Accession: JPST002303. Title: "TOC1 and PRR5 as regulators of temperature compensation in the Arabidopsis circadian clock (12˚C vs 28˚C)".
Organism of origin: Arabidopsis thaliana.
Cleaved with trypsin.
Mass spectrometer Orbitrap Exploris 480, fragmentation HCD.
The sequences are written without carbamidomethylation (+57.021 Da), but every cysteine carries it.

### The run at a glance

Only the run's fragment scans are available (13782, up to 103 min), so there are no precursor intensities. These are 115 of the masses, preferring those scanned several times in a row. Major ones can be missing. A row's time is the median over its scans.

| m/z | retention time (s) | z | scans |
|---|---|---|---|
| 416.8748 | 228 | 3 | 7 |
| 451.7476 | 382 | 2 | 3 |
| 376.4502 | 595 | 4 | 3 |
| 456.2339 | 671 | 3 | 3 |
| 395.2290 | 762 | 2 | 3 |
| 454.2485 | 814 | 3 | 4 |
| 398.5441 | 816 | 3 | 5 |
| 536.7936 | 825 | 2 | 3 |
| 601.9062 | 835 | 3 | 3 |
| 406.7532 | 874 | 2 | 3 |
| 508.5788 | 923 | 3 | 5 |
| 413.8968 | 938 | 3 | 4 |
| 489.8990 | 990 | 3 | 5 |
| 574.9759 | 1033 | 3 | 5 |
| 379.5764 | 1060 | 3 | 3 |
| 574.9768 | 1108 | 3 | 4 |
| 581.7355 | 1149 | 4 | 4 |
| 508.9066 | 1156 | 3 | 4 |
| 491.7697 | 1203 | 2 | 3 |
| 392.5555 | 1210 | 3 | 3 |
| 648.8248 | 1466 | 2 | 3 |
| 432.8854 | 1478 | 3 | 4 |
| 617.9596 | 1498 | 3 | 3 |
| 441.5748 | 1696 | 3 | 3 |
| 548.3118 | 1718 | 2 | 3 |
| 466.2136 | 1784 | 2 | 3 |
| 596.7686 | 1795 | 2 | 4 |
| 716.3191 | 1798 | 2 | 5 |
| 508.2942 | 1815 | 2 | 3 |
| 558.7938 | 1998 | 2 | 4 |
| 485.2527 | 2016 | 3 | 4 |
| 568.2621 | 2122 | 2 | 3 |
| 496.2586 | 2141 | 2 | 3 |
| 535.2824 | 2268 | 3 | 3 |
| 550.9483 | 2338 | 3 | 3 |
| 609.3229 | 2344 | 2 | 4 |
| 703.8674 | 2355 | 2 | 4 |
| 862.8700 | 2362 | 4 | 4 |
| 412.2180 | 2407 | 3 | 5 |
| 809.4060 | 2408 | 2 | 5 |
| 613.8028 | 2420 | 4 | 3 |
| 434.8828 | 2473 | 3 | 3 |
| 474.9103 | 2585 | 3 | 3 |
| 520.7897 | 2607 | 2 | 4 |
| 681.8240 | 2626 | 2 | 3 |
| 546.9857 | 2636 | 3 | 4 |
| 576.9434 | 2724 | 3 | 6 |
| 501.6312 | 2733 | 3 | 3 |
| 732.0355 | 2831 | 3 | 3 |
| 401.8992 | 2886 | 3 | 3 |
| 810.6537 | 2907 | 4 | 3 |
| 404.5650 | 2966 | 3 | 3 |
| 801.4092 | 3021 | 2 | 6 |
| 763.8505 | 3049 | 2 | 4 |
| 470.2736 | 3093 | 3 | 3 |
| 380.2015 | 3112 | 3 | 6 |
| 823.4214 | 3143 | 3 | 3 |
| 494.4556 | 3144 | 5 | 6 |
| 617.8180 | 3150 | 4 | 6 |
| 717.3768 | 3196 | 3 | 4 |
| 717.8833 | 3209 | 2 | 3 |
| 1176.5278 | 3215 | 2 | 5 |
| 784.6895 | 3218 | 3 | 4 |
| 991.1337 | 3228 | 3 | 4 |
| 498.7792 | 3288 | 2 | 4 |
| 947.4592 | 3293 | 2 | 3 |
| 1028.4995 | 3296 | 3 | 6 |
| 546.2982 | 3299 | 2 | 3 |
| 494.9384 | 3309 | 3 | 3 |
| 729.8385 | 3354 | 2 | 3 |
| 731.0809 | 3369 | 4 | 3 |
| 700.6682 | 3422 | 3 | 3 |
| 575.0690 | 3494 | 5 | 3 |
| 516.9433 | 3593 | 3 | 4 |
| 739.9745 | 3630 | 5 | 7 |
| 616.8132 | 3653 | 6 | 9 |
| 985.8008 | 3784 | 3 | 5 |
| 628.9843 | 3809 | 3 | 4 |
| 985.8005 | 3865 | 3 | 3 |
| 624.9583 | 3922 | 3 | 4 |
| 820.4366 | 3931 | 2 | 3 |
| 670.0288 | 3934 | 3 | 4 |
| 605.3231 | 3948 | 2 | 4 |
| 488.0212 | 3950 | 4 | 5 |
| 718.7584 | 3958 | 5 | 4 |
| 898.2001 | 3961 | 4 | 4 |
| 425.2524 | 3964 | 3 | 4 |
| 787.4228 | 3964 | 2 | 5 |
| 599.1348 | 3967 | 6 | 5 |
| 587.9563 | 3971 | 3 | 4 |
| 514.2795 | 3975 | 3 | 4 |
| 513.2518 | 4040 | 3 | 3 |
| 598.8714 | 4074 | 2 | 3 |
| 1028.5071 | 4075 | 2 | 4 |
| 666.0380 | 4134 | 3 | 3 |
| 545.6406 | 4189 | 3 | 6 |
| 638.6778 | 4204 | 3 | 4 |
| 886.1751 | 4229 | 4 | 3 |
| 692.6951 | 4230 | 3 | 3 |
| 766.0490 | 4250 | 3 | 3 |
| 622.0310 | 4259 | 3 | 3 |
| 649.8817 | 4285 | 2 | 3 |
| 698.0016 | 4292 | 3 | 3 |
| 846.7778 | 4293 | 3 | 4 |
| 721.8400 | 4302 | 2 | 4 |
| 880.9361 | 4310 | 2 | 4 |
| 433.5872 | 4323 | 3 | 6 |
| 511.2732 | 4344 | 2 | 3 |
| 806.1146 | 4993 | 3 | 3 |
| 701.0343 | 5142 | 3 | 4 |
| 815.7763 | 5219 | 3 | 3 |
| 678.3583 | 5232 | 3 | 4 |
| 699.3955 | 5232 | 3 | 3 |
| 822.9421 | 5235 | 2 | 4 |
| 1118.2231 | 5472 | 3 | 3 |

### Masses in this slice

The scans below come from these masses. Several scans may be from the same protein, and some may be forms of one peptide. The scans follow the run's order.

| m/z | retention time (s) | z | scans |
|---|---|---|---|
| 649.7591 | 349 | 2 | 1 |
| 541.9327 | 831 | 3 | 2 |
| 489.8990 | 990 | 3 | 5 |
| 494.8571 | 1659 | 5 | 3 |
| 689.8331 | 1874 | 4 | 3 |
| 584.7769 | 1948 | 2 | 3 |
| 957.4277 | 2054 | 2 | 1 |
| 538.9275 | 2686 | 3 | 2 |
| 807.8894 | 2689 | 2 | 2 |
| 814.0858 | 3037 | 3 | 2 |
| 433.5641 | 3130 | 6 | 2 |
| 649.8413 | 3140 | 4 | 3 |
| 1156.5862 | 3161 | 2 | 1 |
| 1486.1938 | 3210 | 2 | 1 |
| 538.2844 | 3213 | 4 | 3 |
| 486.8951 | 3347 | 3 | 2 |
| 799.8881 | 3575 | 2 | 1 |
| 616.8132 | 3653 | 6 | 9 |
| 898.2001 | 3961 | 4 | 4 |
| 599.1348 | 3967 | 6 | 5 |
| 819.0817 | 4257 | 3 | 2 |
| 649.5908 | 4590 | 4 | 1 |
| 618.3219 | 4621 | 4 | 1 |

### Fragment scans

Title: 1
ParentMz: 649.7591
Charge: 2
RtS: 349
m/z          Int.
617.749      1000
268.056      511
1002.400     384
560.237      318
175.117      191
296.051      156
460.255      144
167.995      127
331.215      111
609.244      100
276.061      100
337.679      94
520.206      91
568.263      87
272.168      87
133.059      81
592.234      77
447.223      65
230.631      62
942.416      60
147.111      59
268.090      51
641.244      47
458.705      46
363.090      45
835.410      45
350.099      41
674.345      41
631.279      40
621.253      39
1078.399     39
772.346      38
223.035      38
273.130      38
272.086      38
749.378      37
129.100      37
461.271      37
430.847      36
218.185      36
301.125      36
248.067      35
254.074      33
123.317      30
Match: DCSM[Oxidation]DVDERR
Confidence in the match: almost certain, 99%
Peak labels: y1 = 175.117 | a2 = 248.067 | b2 = 276.061 | y2 = 331.215 | y5²⁺ = 337.679 | b3 = 363.090 | y3 = 460.255 | y9-CH4SO²⁺ = 560.237 | y9²⁺ = 592.234 | precursor-CH4SO²⁺ = 617.749 | precursor-NH3²⁺ = 641.244 | y5 = 674.345 | y6-NH3 = 772.346

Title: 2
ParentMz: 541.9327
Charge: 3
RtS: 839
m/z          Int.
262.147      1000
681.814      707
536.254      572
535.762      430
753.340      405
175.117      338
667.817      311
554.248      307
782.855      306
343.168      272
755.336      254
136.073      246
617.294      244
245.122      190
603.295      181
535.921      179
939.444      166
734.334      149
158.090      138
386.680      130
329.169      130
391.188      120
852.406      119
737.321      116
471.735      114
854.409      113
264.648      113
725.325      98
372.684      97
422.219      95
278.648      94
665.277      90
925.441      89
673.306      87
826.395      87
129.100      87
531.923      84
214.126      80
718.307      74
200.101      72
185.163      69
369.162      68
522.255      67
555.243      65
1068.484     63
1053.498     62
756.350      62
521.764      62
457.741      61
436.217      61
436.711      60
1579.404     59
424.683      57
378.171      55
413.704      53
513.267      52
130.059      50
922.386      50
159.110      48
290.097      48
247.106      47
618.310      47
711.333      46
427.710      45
Match: RNREESVAQYESR
Confidence in the match: almost certain, 99%
Peak labels: imm(Y) = 136.073 | y1-NH3 = 158.090 | y1 = 175.117 | int. AQ = 200.101 | b3²⁺ = 214.126 | y2-NH3 = 245.122 | y2 = 262.147 | b4²⁺ = 278.648 | b5²⁺ = 343.168 | b6-NH3²⁺ = 378.171 | b6²⁺ = 386.680 | y3 = 391.188 | b7²⁺ = 436.217 | b8²⁺ = 471.735 | b9²⁺ = 535.762 | precursor-H2O³⁺ = 535.921 | precursor-NH3³⁺ = 536.254 | y4 = 554.248 | b10²⁺ = 617.294 | y5-NH3 = 665.277 | b11-NH3²⁺ = 673.306 | b11²⁺ = 681.814 | b12²⁺ = 725.325 | y12²⁺ = 734.334 | y6 = 753.340 | b6-NH3 = 755.336 | y7 = 852.406 | b7-NH3 = 854.409 | b8-NH3 = 925.441 | y8 = 939.444 | b9-NH3 = 1053.498 | y9 = 1068.484

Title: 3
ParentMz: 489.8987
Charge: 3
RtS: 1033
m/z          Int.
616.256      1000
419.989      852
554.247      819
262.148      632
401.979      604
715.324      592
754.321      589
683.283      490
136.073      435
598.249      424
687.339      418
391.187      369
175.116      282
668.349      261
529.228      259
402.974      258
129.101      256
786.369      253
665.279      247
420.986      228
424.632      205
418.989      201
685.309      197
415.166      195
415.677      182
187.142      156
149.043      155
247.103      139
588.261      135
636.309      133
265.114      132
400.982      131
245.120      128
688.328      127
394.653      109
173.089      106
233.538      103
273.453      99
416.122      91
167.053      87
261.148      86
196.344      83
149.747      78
Against scan 2, the neutral mass is about 156.10 Da lighter. The peaks in common include that scan's y1, y2, y3 and y4. Shifted by that mass, divided by the ion's charge: scan 2's b5²⁺ to 265.114 (b4²⁺ here).
Match: NREESVAQYESR
Confidence in the match: almost certain, 99%
Peak labels: imm(Y) = 136.073 | y1 = 175.116 | y2-NH3 = 245.120 | y2 = 262.148 | b4²⁺ = 265.114 | y3 = 391.187 | b4 = 529.228 | y4 = 554.247 | a5 = 588.261 | b5-H2O = 598.249 | b5 = 616.256 | y5-NH3 = 665.279 | b6 = 715.324 | b7 = 786.369

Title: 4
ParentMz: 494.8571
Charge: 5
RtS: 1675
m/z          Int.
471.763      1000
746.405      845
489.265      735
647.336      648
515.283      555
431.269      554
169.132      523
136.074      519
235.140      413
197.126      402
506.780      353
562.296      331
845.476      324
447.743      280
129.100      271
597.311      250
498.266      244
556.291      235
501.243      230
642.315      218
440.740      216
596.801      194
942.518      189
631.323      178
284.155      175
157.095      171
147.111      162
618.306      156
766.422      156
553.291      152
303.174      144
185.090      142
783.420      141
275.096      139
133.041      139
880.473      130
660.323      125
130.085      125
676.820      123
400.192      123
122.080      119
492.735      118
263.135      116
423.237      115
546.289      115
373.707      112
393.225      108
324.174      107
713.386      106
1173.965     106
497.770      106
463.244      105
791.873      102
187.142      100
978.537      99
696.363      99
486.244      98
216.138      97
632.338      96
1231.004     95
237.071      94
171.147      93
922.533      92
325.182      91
Match: YVHRPLQTQCSASPVVTDQRK
Confidence in the match: almost certain, 99%
Peak labels: y1-H2O = 129.100 | y1-NH3 = 130.085 | imm(C(cam)) = 133.041 | imm(Y) = 136.074 | y1 = 147.111 | int. SP-CO = 157.095 | int. PV-CO = 169.132 | int. SP = 185.090 | int. PV = 197.126 | y3²⁺ = 216.138 | a2 = 235.140 | b2 = 263.135 | int. SPV = 284.155 | y5²⁺ = 324.174 | y6²⁺ = 373.707 | b3 = 400.192 | y7²⁺ = 423.237 | y3 = 431.269 | b7²⁺ = 447.743 | y8-NH3²⁺ = 463.244 | y8²⁺ = 471.763 | b8-H2O²⁺ = 489.265 | b8²⁺ = 498.266 | y9-NH3²⁺ = 506.780 | y9²⁺ = 515.283 | y4 = 546.289 | b9-H2O²⁺ = 553.291 | b4 = 556.291 | b9²⁺ = 562.296 | b10²⁺ = 642.315 | y5 = 647.336 | b11-H2O²⁺ = 676.820 | y6 = 746.405 | b6 = 766.422 | y7 = 845.476 | y8 = 942.518

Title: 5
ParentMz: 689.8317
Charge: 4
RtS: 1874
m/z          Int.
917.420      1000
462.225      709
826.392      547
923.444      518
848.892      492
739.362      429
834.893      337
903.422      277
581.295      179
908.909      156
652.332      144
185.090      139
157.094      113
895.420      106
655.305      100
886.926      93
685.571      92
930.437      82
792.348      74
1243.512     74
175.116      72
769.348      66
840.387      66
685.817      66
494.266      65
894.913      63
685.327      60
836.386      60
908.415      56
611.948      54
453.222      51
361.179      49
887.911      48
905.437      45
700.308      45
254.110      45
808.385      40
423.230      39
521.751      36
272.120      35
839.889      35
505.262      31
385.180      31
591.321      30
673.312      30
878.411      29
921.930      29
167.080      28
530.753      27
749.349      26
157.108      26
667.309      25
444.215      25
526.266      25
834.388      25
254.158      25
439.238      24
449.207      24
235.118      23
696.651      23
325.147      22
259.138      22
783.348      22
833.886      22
Match: RPNASENQSSGDRPSLHPSSASAFTR
Confidence in the match: almost certain, 99%
Peak labels: int. PS-CO = 157.094 | y1-H2O = 157.108 | int. PS-H2O = 167.080 | y1 = 175.116 | int. PS = 185.090 | int. HP = 235.118 | int. PSS-H2O = 254.110 | b2 = 254.158 | y2-NH3 = 259.138 | int. PSS = 272.120 | y7-H2O²⁺ = 361.179 | b7²⁺ = 385.180 | y3 = 423.230 | b4 = 439.238 | b8²⁺ = 449.207 | y9-H2O²⁺ = 453.222 | y9²⁺ = 462.225 | y4 = 494.266 | y14³⁺ = 505.262 | y10-H2O²⁺ = 521.751 | b5 = 526.266 | y10²⁺ = 530.753 | y5 = 581.295 | b17³⁺ = 611.948 | y6 = 652.332 | b6 = 655.305 | b19³⁺ = 673.312 | precursor-H2O⁴⁺ = 685.327 | precursor-NH3⁴⁺ = 685.571 | precursor-NH3⁴⁺+i = 685.817 | b13²⁺ = 700.308 | y7 = 739.362 | b7 = 769.348 | b15-H2O²⁺ = 783.348 | b15²⁺ = 792.348 | y8-H2O = 808.385 | y8 = 826.392 | y16-NH3²⁺ = 834.893 | b16-H2O²⁺ = 839.889 | b16-NH3²⁺ = 840.387 | b16²⁺ = 848.892 | y17-NH3²⁺ = 878.411 | y17²⁺ = 886.926 | y9-H2O = 905.437 | b17-H2O²⁺ = 908.415 | b17-NH3²⁺ = 908.909 | b17²⁺ = 917.420 | y18-NH3²⁺ = 921.930 | y9 = 923.444 | y18²⁺ = 930.437 | b12 = 1243.512

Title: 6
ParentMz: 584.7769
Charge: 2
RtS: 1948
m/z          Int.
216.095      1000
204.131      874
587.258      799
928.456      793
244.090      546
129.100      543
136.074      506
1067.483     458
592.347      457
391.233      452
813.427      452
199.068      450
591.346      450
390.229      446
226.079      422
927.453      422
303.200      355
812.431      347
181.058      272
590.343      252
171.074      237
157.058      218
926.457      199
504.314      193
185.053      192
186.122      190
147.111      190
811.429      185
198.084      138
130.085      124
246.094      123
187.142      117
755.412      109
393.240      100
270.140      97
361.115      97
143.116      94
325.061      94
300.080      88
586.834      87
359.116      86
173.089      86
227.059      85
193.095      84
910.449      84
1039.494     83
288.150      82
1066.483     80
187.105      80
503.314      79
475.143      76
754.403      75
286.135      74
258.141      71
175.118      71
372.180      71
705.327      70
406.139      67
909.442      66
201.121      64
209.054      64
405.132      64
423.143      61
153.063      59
Match: NEDGYSLSVGK
Confidence in the match: almost certain, 99%
Peak labels: y1-H2O = 129.100 | y1-NH3 = 130.085 | imm(Y) = 136.074 | y1 = 147.111 | y2-H2O = 186.122 | y2-NH3 = 187.105 | y2 = 204.131 | a2 = 216.095 | b2-H2O = 226.079 | b2 = 244.090 | int. SLS-H2O = 270.140 | int. SLS = 288.150 | y3 = 303.200 | b3 = 359.116 | y4 = 390.229 | int. DGYS = 423.143 | y5 = 503.314 | y6 = 590.343

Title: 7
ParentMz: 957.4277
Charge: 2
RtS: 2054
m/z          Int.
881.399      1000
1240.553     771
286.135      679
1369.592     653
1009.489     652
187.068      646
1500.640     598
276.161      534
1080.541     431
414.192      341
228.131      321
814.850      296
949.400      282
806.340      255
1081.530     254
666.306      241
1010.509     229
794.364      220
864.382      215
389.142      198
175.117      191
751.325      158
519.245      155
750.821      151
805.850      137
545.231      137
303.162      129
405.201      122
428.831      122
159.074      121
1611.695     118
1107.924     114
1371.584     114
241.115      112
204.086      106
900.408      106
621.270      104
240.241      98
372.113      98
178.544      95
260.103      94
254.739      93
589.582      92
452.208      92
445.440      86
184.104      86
Match: DAVQMECAKSQFNETR
Confidence in the match: almost certain, 99%
Peak labels: a2 = 159.074 | y1 = 175.117 | b2 = 187.068 | int. VQ = 228.131 | int. QM = 260.103 | y2 = 276.161 | b3 = 286.135 | int. QME = 389.142 | y3 = 405.201 | b4 = 414.192 | y4 = 519.245 | b5 = 545.231 | y5 = 666.306 | y12²⁺ = 750.821 | y12²⁺+i = 751.325 | y6 = 794.364 | y13-H2O²⁺ = 805.850 | y13-NH3²⁺ = 806.340 | y13²⁺ = 814.850 | y14²⁺ = 864.382 | y7 = 881.399 | y8 = 1009.489 | y10 = 1240.553 | y11 = 1369.592 | y12 = 1500.640

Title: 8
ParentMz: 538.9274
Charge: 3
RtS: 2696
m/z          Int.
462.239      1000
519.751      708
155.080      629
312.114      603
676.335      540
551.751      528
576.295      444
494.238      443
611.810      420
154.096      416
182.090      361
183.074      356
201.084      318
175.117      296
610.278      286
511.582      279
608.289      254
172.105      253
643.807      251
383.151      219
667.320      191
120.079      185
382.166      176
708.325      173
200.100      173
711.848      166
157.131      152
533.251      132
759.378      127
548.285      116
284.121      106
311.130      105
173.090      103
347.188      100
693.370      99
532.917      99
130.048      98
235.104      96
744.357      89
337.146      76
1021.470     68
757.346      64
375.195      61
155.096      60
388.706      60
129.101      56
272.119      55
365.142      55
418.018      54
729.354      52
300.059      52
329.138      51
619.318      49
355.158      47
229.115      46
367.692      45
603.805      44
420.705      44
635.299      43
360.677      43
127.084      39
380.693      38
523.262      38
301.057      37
Match: QAEAIDFM[Oxidation]GASFRR
Confidence in the match: almost certain, 99%
Peak labels: imm(F) = 120.079 | a2 = 172.105 | int. AE-CO = 173.090 | y1 = 175.117 | b2-H2O = 182.090 | b2-NH3 = 183.074 | b2 = 200.100 | int. AE = 201.084 | int. ID = 229.115 | int. SF = 235.104 | int. AEA = 272.119 | b3-H2O = 311.130 | b3-NH3 = 312.114 | b3 = 329.138 | y6²⁺ = 347.188 | b4-H2O = 382.166 | b4-NH3 = 383.151 | y7-CH4SO²⁺ = 388.706 | y7²⁺ = 420.705 | y8-CH4SO²⁺ = 462.239 | y8²⁺ = 494.238 | y9-CH4SO²⁺ = 519.751 | precursor-H2O³⁺ = 532.917 | precursor-H2O³⁺+i = 533.251 | y4-NH3 = 548.285 | y9²⁺ = 551.751 | y10-CH4SO²⁺ = 576.295 | y10²⁺ = 608.289 | b6-H2O = 610.278 | y11-CH4SO²⁺ = 611.810 | y5-NH3 = 619.318 | y11-NH3²⁺ = 635.299 | y11²⁺ = 643.807 | y12-CH4SO²⁺ = 676.335 | y6 = 693.370 | y12²⁺ = 708.325 | b7-H2O = 757.346

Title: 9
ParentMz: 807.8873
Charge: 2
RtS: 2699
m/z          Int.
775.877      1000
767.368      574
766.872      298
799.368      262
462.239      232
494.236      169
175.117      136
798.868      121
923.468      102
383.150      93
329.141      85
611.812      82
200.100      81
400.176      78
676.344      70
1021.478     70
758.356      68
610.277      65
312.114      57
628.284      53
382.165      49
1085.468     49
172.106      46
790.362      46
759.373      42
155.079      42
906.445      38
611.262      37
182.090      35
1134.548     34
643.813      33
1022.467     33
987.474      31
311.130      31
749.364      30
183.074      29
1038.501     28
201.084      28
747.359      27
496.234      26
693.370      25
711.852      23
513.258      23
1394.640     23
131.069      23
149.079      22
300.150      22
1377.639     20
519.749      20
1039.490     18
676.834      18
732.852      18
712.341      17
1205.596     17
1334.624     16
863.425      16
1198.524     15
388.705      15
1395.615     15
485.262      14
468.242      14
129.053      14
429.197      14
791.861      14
The same neutral mass as scan 8, in a different charge state and at about the same time. The peaks in common include scan 8's b2, b3, y1, y6, y8²⁺ and y11²⁺.
Match: QAEAIDFM[Oxidation]GASFRR
Confidence in the match: almost certain, 99%
Peak labels: a2 = 172.106 | y1 = 175.117 | b2-H2O = 182.090 | b2-NH3 = 183.074 | b2 = 200.100 | int. AID = 300.150 | b3-H2O = 311.130 | b3-NH3 = 312.114 | b3 = 329.141 | b4-H2O = 382.165 | b4-NH3 = 383.150 | b4 = 400.176 | y8-CH4SO²⁺ = 462.239 | a5 = 485.262 | y8²⁺ = 494.236 | b5-NH3 = 496.234 | b5 = 513.258 | b6-H2O = 610.277 | b6-NH3 = 611.262 | y11-CH4SO²⁺ = 611.812 | b6 = 628.284 | y11²⁺ = 643.813 | y6-NH3 = 676.344 | y6 = 693.370 | precursor-CH4SO²⁺ = 775.877 | precursor-H2O²⁺ = 798.868 | precursor-NH3²⁺ = 799.368 | y8-CH4SO = 923.468 | y8 = 987.474 | y9-CH4SO = 1038.501 | y9-NH3 = 1085.468

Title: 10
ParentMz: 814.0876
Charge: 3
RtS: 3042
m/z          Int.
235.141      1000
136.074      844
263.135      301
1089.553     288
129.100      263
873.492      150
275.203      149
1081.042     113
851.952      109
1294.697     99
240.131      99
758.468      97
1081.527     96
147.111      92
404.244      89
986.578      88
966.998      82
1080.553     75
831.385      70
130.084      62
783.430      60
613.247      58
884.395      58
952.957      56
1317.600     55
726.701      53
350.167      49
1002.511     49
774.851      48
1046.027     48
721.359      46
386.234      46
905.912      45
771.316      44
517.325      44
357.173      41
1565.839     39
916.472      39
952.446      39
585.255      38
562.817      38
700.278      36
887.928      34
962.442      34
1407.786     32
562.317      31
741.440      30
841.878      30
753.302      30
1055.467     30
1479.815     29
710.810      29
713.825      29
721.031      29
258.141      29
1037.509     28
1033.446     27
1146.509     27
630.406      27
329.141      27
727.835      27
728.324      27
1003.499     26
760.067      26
Match: YVSSATEHSAIGNHIDQLIEKK
Confidence in the match: almost certain, 99%
Peak labels: y1-H2O = 129.100 | y1-NH3 = 130.084 | imm(Y) = 136.074 | y1 = 147.111 | a2 = 235.141 | int. EK-H2O = 240.131 | int. EK = 258.141 | b2 = 263.135 | y2 = 275.203 | b3 = 350.167 | int. IDQ = 357.173 | y3-H2O = 386.234 | y3 = 404.244 | y4 = 517.325 | y9²⁺ = 562.317 | y9²⁺+i = 562.817 | y5 = 630.406 | y20³⁺ = 726.701 | b14²⁺ = 727.835 | y6-NH3 = 741.440 | y6 = 758.468 | y14²⁺ = 783.430 | b16²⁺ = 841.878 | y15²⁺ = 851.952 | y7 = 873.492 | b17²⁺ = 905.912 | y16²⁺ = 916.472 | b18²⁺ = 962.442 | y17²⁺ = 966.998 | y8 = 986.578 | y18²⁺ = 1002.511 | b10 = 1033.446 | y19-NH3²⁺ = 1037.509 | y19²⁺ = 1046.027 | y20-H2O²⁺ = 1080.553 | y20-NH3²⁺ = 1081.042 | y20²⁺ = 1089.553 | b11 = 1146.509 | y11 = 1294.697 | b13 = 1317.600 | y12 = 1407.786 | y14 = 1565.839

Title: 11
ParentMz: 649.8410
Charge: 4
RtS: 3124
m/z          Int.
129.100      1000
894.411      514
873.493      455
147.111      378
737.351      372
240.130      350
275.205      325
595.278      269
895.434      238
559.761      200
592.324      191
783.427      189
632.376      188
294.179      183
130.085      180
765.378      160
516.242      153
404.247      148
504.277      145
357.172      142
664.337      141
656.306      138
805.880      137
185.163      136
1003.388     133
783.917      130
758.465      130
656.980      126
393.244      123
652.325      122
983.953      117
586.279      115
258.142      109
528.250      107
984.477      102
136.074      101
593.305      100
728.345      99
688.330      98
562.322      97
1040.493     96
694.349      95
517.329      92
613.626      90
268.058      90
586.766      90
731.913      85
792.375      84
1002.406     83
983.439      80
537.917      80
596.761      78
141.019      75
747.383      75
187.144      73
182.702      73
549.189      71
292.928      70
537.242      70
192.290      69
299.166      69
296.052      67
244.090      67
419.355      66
Against scan 10, this peptide measures about 156.09 Da heavier. Shared peaks include that scan's y1, y2, y3, y4, y6, y7, y9²⁺ and y14²⁺. Moved by the same mass, divided by the ion's charge: scan 10's b14²⁺ to 805.880 (b15²⁺ here), b17²⁺ to 983.953 (b18²⁺ here), b18²⁺ to 1040.493 (b19²⁺ here).
Match: RYVSSATEHSAIGNHIDQLIEKK
Confidence in the match: almost certain, 99%
Peak labels: y1-H2O = 129.100 | y1-NH3 = 130.085 | imm(Y) = 136.074 | y1 = 147.111 | int. EK-H2O = 240.130 | int. DQ = 244.090 | int. EK = 258.142 | y2 = 275.205 | int. IDQ = 357.172 | y3 = 404.247 | b9²⁺ = 516.242 | y4 = 517.329 | b10²⁺ = 559.761 | y9²⁺ = 562.322 | b11-H2O²⁺ = 586.279 | b11-NH3²⁺ = 586.766 | b5 = 593.305 | b11²⁺ = 595.278 | b17³⁺ = 613.626 | b18³⁺ = 656.306 | b6 = 664.337 | b14-H2O²⁺ = 728.345 | b14²⁺ = 737.351 | y6 = 758.465 | b7 = 765.378 | y14²⁺ = 783.427 | b15²⁺ = 805.880 | y7 = 873.493 | b8 = 894.411 | b18²⁺ = 983.953 | b19²⁺ = 1040.493

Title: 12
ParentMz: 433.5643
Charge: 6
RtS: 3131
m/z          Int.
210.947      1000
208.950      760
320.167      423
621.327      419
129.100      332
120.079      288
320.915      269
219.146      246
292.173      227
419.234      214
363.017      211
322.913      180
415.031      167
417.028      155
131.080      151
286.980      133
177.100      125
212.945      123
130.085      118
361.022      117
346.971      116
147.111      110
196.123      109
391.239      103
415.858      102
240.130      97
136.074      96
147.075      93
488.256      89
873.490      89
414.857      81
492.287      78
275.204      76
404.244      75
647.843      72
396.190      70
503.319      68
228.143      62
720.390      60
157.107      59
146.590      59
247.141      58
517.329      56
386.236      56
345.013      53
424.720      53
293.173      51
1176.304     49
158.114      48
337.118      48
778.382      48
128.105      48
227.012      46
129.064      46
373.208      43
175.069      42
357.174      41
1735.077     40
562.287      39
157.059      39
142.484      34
The same neutral mass as scan 11, at another charge and at about the same time. The peaks in common include that scan's y1, y2, y3, y4 and y7.
Match: RYVSSATEHSAIGNHIDQLIEKK
Confidence in the match: highly likely, 90%
Peak labels: y1-H2O = 129.100 | y1-NH3 = 130.085 | imm(Y) = 136.074 | y1 = 147.111 | y2 = 275.204 | a2 = 292.173 | b2 = 320.167 | int. IDQ = 357.174 | y3-H2O = 386.236 | a3 = 391.239 | y3 = 404.244 | b3 = 419.234 | b4-H2O = 488.256 | y4 = 517.329 | y11²⁺ = 647.843 | y7 = 873.490

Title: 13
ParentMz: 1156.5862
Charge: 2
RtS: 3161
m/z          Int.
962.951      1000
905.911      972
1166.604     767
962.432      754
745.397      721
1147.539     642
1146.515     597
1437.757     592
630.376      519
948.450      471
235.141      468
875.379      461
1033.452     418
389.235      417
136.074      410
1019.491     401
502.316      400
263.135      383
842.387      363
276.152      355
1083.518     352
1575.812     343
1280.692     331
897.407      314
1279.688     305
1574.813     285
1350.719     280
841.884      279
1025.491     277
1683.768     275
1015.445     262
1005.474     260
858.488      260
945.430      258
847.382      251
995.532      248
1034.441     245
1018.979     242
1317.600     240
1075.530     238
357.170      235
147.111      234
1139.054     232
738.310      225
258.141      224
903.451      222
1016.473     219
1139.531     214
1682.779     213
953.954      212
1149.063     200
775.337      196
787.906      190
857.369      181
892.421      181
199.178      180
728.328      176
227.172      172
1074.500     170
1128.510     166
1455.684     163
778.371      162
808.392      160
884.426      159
Compared with scan 10, this peptide measures about 128.08 Da lighter. Recurring here: scan 10's b2, b10, b11, b13, b16²⁺, b17²⁺ and y1. Shifted by that mass: that scan's y4 to 389.235 (y3 here), y5 to 502.316 (y4 here), y6 to 630.376 (y5 here), y7 to 745.397 (y6 here), y8 to 858.488 (y7 here).
Match: YVSSATEHSAIGNHIDQLIEK
Confidence in the match: highly likely, 90%
Peak labels: imm(Y) = 136.074 | y1 = 147.111 | int. LI-CO = 199.178 | int. LI = 227.172 | a2 = 235.141 | y2-H2O = 258.141 | b2 = 263.135 | y2 = 276.152 | int. IDQ = 357.170 | y3 = 389.235 | y4 = 502.316 | y5 = 630.376 | y6 = 745.397 | y14²⁺ = 787.906 | b16²⁺ = 841.884 | b16²⁺+i = 842.387 | a8 = 847.382 | b8-H2O = 857.369 | y7 = 858.488 | b8 = 875.379 | b17-NH3²⁺ = 897.407 | b17²⁺ = 905.911 | b18-NH3²⁺ = 953.954 | y8 = 995.532 | b10-H2O = 1015.445 | b19²⁺ = 1018.979 | y19²⁺ = 1025.491 | b10 = 1033.452 | b20-H2O²⁺ = 1074.500 | b20²⁺ = 1083.518 | b11-H2O = 1128.510 | b11 = 1146.515 | y10 = 1166.604 | y11 = 1279.688 | y11+i = 1280.692 | b13 = 1317.600 | y12 = 1350.719 | y13 = 1437.757 | y14 = 1574.813 | y14+i = 1575.812 | b16 = 1682.779 | b16+i = 1683.768

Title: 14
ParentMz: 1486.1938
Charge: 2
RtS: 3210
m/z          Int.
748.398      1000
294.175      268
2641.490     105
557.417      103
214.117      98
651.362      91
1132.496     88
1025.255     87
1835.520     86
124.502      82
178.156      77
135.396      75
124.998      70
Match: NVAASQDDNIVLM[Oxidation]NQYNTSEPPPNAPR
Confidence in the match: about even, 60%
Peak labels: b2 = 214.117 | y6 = 651.362 | y7 = 748.398

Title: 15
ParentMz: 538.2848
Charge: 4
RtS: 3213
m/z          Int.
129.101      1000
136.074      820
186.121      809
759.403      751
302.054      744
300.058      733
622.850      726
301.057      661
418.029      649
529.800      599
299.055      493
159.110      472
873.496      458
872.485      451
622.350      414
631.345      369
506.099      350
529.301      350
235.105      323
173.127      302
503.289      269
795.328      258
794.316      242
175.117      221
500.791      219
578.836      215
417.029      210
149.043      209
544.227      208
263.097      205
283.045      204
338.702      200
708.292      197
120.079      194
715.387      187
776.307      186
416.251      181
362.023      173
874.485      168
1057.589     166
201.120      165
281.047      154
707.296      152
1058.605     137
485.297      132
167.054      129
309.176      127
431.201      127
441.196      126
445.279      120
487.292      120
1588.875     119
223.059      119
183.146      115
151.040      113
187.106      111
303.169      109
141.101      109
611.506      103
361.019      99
Match: KNEDGYSLSVGKIQQSLQR
Confidence in the match: almost certain, 99%
Peak labels: imm(Y) = 136.074 | y1 = 175.117 | b4-H2O²⁺ = 235.105 | y2 = 303.169 | y3 = 416.251 | y8²⁺ = 500.791 | y4 = 503.289 | y9²⁺ = 529.301 | b5 = 544.227 | y10²⁺ = 578.836 | y11²⁺ = 622.350 | y5 = 631.345 | b6 = 707.296 | y6 = 759.403 | b7-H2O = 776.307 | b7 = 794.316 | y7 = 872.485 | y7+i = 873.496 | y9 = 1057.589 | y14-H2O = 1588.875

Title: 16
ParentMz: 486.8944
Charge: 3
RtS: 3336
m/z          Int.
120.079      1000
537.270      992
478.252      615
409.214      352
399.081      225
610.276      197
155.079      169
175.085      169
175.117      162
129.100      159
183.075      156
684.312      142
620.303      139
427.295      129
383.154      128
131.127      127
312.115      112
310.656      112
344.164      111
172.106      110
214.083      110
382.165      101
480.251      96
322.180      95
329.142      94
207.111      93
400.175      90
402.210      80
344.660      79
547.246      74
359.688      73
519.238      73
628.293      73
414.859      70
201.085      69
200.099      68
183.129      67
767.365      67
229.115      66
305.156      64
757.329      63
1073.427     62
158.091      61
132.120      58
Against scan 9, the neutral mass is about 156.10 Da lighter. Recurring here: scan 9's b2, b3, b4, b6 and y1. Shifted by that mass: that scan's y6 to 537.270 (y5 here).
Match: QAEAIDFM[Oxidation]GASFR
Confidence in the match: almost certain, 99%
Peak labels: imm(F) = 120.079 | y1-NH3 = 158.091 | a2 = 172.106 | y1 = 175.117 | b2-NH3 = 183.075 | b2 = 200.099 | int. AE = 201.085 | int. ID = 229.115 | y2-NH3 = 305.156 | b3-NH3 = 312.115 | y2 = 322.180 | b3 = 329.142 | b4-H2O = 382.165 | b4-NH3 = 383.154 | b4 = 400.175 | y3 = 409.214 | y4 = 480.251 | y5 = 537.270 | b6-H2O = 610.276 | b6 = 628.293 | y6 = 684.312 | b7-H2O = 757.329

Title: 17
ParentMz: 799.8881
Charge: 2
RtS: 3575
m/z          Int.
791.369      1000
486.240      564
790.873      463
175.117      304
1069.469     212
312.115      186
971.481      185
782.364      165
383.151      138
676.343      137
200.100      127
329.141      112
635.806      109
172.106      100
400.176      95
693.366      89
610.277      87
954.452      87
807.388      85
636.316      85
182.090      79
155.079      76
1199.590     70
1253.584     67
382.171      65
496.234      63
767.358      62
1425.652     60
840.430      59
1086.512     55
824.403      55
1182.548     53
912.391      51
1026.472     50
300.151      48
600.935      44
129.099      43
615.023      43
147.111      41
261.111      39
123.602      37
Against scan 9, this peptide measures about 16.00 Da lighter. The peaks in common include scan 9's b2, b3, b4, y1 and y6. Shifted by that mass, divided by the ion's charge: scan 9's y8 to 971.481, y8²⁺ to 486.240, y11²⁺ to 635.806.
Match: QAEAIDFMGASFRR
Confidence in the match: almost certain, 99%
Peak labels: a2 = 172.106 | y1 = 175.117 | b2-H2O = 182.090 | b2 = 200.100 | int. AID = 300.151 | b3-NH3 = 312.115 | b3 = 329.141 | b4-H2O = 382.171 | b4-NH3 = 383.151 | b4 = 400.176 | y8²⁺ = 486.240 | b5-NH3 = 496.234 | b6-H2O = 610.277 | y11²⁺ = 635.806 | y6-NH3 = 676.343 | y6 = 693.366 | precursor-H2O²⁺ = 790.873 | precursor-NH3²⁺ = 791.369 | y7-NH3 = 807.388 | y7 = 824.403 | y8-NH3 = 954.452 | y8 = 971.481 | y9-NH3 = 1069.469 | y9 = 1086.512 | y10-NH3 = 1182.548 | y10 = 1199.590 | y11-NH3 = 1253.584

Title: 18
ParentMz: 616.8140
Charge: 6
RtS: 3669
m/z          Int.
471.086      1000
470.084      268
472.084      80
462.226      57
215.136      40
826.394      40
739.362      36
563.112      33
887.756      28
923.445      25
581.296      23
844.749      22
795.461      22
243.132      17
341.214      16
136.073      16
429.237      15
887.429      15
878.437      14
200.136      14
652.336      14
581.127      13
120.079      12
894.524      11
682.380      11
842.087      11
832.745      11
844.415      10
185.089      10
Relative to scan 5, the neutral mass is about 939.54 Da heavier. Shared peaks include scan 5's y5, y6, y7, y8, y9 and y9²⁺.
Match: IELDLSLRRPNASENQSSGDRPSLHPSSASAFTR
Confidence in the match: about even, 60%
Peak labels: imm(F) = 120.079 | a2 = 215.136 | b2 = 243.132 | y9²⁺ = 462.226 | y5 = 581.296 | y6 = 652.336 | y7 = 739.362 | y8 = 826.394 | y9 = 923.445

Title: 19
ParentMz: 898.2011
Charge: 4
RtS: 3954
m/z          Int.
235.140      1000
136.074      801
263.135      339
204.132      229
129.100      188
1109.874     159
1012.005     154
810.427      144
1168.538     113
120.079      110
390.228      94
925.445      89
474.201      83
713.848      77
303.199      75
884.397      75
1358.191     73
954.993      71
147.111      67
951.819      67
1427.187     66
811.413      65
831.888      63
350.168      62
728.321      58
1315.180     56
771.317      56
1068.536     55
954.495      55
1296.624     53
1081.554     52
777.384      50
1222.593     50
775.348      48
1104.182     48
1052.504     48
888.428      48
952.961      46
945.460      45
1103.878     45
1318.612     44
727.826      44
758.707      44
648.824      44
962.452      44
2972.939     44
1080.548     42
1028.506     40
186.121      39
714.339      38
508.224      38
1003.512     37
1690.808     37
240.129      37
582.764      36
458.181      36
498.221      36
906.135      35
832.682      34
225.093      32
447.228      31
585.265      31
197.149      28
Relative to scan 10, the neutral mass is about 1149.53 Da heavier. Recurring here: scan 10's b2, b3, b14²⁺, b18²⁺ and y1. Shifted by that mass, divided by the ion's charge: that scan's y14²⁺ to 1358.191 (y25²⁺ here), y20³⁺ to 1109.874 (y31³⁺ here).
Match: YVSSATEHSAIGNHIDQLIEKKNEDGYSLSVGK
Confidence in the match: almost certain, 99%
Peak labels: y1-H2O = 129.100 | imm(Y) = 136.074 | y1 = 147.111 | y2-H2O = 186.121 | y2 = 204.132 | int. HS = 225.093 | a2 = 235.140 | b2 = 263.135 | y3 = 303.199 | b3 = 350.168 | y4 = 390.228 | b10-H2O²⁺ = 508.224 | y12²⁺ = 648.824 | b14²⁺ = 727.826 | y14²⁺ = 777.384 | y8 = 810.427 | y9 = 925.445 | y17²⁺ = 954.495 | y17²⁺+i = 954.993 | b18²⁺ = 962.452 | y18²⁺ = 1012.005 | y19²⁺ = 1068.536 | y31³⁺ = 1109.874 | y11 = 1168.538 | y12 = 1296.624 | y25²⁺ = 1358.191

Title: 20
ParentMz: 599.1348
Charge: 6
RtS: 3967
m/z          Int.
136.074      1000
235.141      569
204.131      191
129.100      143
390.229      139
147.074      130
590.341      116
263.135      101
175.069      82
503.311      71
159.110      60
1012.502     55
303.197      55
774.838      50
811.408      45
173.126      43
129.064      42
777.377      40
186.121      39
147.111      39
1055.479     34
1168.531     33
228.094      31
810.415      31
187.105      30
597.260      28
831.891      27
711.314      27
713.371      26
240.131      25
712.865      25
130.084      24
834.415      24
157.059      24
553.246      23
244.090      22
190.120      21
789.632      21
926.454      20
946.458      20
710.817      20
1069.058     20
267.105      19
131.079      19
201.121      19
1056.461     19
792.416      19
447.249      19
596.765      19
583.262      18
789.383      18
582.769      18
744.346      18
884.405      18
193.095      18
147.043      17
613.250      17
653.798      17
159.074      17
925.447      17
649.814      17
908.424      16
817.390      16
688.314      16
The same neutral mass as scan 19, at another charge and at about the same time. The peaks in common include scan 19's b2, y1, y2, y3, y4, y9, y11 and y14²⁺.
Match: YVSSATEHSAIGNHIDQLIEKKNEDGYSLSVGK
Confidence in the match: highly likely, 90%
Peak labels: y1-H2O = 129.100 | y1-NH3 = 130.084 | int. SA-CO = 131.079 | imm(Y) = 136.074 | int. SS-CO = 147.074 | y1 = 147.111 | int. SS-H2O = 157.059 | int. SA = 159.074 | int. SL-CO = 173.126 | int. SS = 175.069 | y2-H2O = 186.121 | y2-NH3 = 187.105 | int. SL = 201.121 | y2 = 204.131 | a2 = 235.141 | int. DQ = 244.090 | b2 = 263.135 | int. EH = 267.105 | y3 = 303.197 | y4 = 390.229 | y5 = 503.311 | y6 = 590.341 | y13²⁺ = 712.865 | y13²⁺+i = 713.371 | y14²⁺ = 777.377 | y8-H2O = 792.416 | y9-NH3 = 908.424 | y9 = 925.447 | y11 = 1168.531

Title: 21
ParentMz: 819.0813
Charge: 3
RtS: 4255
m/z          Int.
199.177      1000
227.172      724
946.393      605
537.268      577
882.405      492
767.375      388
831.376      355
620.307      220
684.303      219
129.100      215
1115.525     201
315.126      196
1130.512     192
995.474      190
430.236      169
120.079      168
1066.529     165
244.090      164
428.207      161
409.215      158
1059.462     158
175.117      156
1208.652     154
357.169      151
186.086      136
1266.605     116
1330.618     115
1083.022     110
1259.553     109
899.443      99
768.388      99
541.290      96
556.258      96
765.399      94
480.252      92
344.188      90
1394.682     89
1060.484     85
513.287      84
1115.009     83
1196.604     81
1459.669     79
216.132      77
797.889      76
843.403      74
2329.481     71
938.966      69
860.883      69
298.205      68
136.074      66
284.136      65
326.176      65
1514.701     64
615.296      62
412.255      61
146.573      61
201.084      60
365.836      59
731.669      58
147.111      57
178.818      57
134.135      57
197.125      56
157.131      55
Relative to scan 16, this peptide measures about 996.56 Da heavier. Shared peaks include scan 16's y1, y3, y4, y5 and y6.
Match: LLANELQSKQAEAIDFM[Oxidation]GASFR
Confidence in the match: almost certain, 99%
Peak labels: imm(F) = 120.079 | y1 = 175.117 | int. AN = 186.086 | a2 = 199.177 | int. AE = 201.084 | int. SK = 216.132 | b2 = 227.172 | int. NE = 244.090 | b3 = 298.205 | int. ANE = 315.126 | int. QSK-H2O = 326.176 | int. QSK = 344.188 | int. NEL = 357.169 | y3 = 409.215 | b4 = 412.255 | int. LANE = 428.207 | y4 = 480.252 | y5 = 537.268 | b5 = 541.290 | y6-CH4SO = 620.307 | y6 = 684.303 | b7-NH3 = 765.399 | y7-CH4SO = 767.375 | y7 = 831.376 | y8 = 946.393 | y9-CH4SO = 995.474 | y9 = 1059.462 | y20-CH4SO²⁺ = 1083.022 | y20²⁺ = 1115.009 | y10 = 1130.512 | y11 = 1259.553

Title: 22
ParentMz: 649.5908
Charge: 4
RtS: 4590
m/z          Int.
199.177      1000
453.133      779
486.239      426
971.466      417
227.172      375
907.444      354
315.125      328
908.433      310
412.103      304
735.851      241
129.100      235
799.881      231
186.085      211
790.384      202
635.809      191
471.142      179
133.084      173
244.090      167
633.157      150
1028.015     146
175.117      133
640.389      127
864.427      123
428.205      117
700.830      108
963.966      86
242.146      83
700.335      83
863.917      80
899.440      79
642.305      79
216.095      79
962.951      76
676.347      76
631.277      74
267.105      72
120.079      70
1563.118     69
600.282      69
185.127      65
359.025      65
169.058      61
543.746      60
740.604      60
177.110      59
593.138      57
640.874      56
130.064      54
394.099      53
Compared with scan 17, this peptide measures about 996.57 Da heavier. Recurring here: that scan's y1, y8²⁺ and y11²⁺.
Match: LLANELQSKQAEAIDFMGASFRR
Confidence in the match: highly likely, 90%
Peak labels: imm(F) = 120.079 | y1 = 175.117 | int. LA = 185.127 | int. AN = 186.085 | a2 = 199.177 | int. QS = 216.095 | b2 = 227.172 | int. LQ = 242.146 | int. NE = 244.090 | int. ANE = 315.125 | y8²⁺ = 486.239 | y11²⁺ = 635.809 | y6-NH3 = 676.347 | y12²⁺ = 700.335 | y13²⁺ = 735.851 | y21³⁺ = 790.384 | y14²⁺ = 799.881 | y16²⁺ = 907.444 | y17-NH3²⁺ = 962.951 | y17²⁺ = 971.466 | y18²⁺ = 1028.015

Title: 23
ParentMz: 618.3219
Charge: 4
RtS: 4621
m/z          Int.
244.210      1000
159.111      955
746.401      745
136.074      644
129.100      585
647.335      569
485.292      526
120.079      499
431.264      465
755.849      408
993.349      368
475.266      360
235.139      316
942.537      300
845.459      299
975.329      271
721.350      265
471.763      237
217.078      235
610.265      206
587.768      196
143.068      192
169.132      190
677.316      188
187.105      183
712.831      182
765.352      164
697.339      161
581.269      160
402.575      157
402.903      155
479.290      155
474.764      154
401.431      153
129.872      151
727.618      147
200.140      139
Same neutral mass as scan 4, at another charge, but 49 min later. The peaks in common include scan 4's y3, y5, y6 and y8²⁺.
Match: YVHRPLQTQCSASPVVTDQRK
Confidence in the match: highly likely, 90%
Peak labels: y1-H2O = 129.100 | imm(Y) = 136.074 | a2 = 235.139 | y3 = 431.264 | y8²⁺ = 471.763 | y5 = 647.335 | b11-NH3²⁺ = 677.316 | b12-NH3²⁺ = 712.831 | y6 = 746.401 | b13-H2O²⁺ = 755.849

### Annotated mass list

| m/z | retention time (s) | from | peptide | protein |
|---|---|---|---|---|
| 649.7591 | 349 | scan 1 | DCSM[Oxidation]DVDERR | APRR5 |
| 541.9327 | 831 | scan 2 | RNREESVAQYESR | APRR5 |
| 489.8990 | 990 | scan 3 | NREESVAQYESR | APRR5 |
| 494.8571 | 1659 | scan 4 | YVHRPLQTQCSASPVVTDQRK | APRR5 |
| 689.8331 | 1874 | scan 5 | RPNASENQSSGDRPSLHPSSASAFTR | APRR5 |
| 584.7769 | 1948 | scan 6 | NEDGYSLSVGK | APRR5 |
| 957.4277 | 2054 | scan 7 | DAVQMECAKSQFNETR | APRR5 |
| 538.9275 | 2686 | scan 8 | QAEAIDFM[Oxidation]GASFRR | APRR5 |
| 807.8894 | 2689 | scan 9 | QAEAIDFM[Oxidation]GASFRR | APRR5 |
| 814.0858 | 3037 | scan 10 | YVSSATEHSAIGNHIDQLIEKK | APRR5 |
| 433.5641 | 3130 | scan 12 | RYVSSATEHSAIGNHIDQLIEKK | APRR5 |
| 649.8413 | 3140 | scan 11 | RYVSSATEHSAIGNHIDQLIEKK | APRR5 |
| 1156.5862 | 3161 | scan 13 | YVSSATEHSAIGNHIDQLIEK | APRR5 |
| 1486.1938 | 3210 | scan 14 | NVAASQDDNIVLM[Oxidation]NQYNTSEPPPNAPR (uncertain) | APRR5, if the peptide is right |
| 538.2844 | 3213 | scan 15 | KNEDGYSLSVGKIQQSLQR | APRR5 |
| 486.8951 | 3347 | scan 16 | QAEAIDFM[Oxidation]GASFR | APRR5 |
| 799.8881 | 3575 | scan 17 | QAEAIDFMGASFRR | APRR5 |
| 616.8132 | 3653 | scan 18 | IELDLSLRRPNASENQSSGDRPSLHPSSASAFTR (uncertain) | APRR5, if the peptide is right |
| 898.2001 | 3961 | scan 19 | YVSSATEHSAIGNHIDQLIEKKNEDGYSLSVGK | APRR5 |
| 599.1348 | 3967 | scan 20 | YVSSATEHSAIGNHIDQLIEKKNEDGYSLSVGK | APRR5 |
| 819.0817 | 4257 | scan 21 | LLANELQSKQAEAIDFM[Oxidation]GASFR | APRR5 |
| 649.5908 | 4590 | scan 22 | LLANELQSKQAEAIDFMGASFRR | APRR5 |
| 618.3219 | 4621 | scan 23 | YVHRPLQTQCSASPVVTDQRK | APRR5 |

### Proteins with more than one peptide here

- Scans 1, 2, 3, 4, 5, 6, 7, 8, 9, 10, 11, 12, 13, 15, 16, 17, 19, 20, 21, 22 and 23: 16 peptides of Two-component response regulator-like APRR5 (APRR5, Q6LA42). These scans cover residues 237-275, 279-291, 300-346 and 460-509 of its 558 residues. Scans 14 and 18 may belong here too.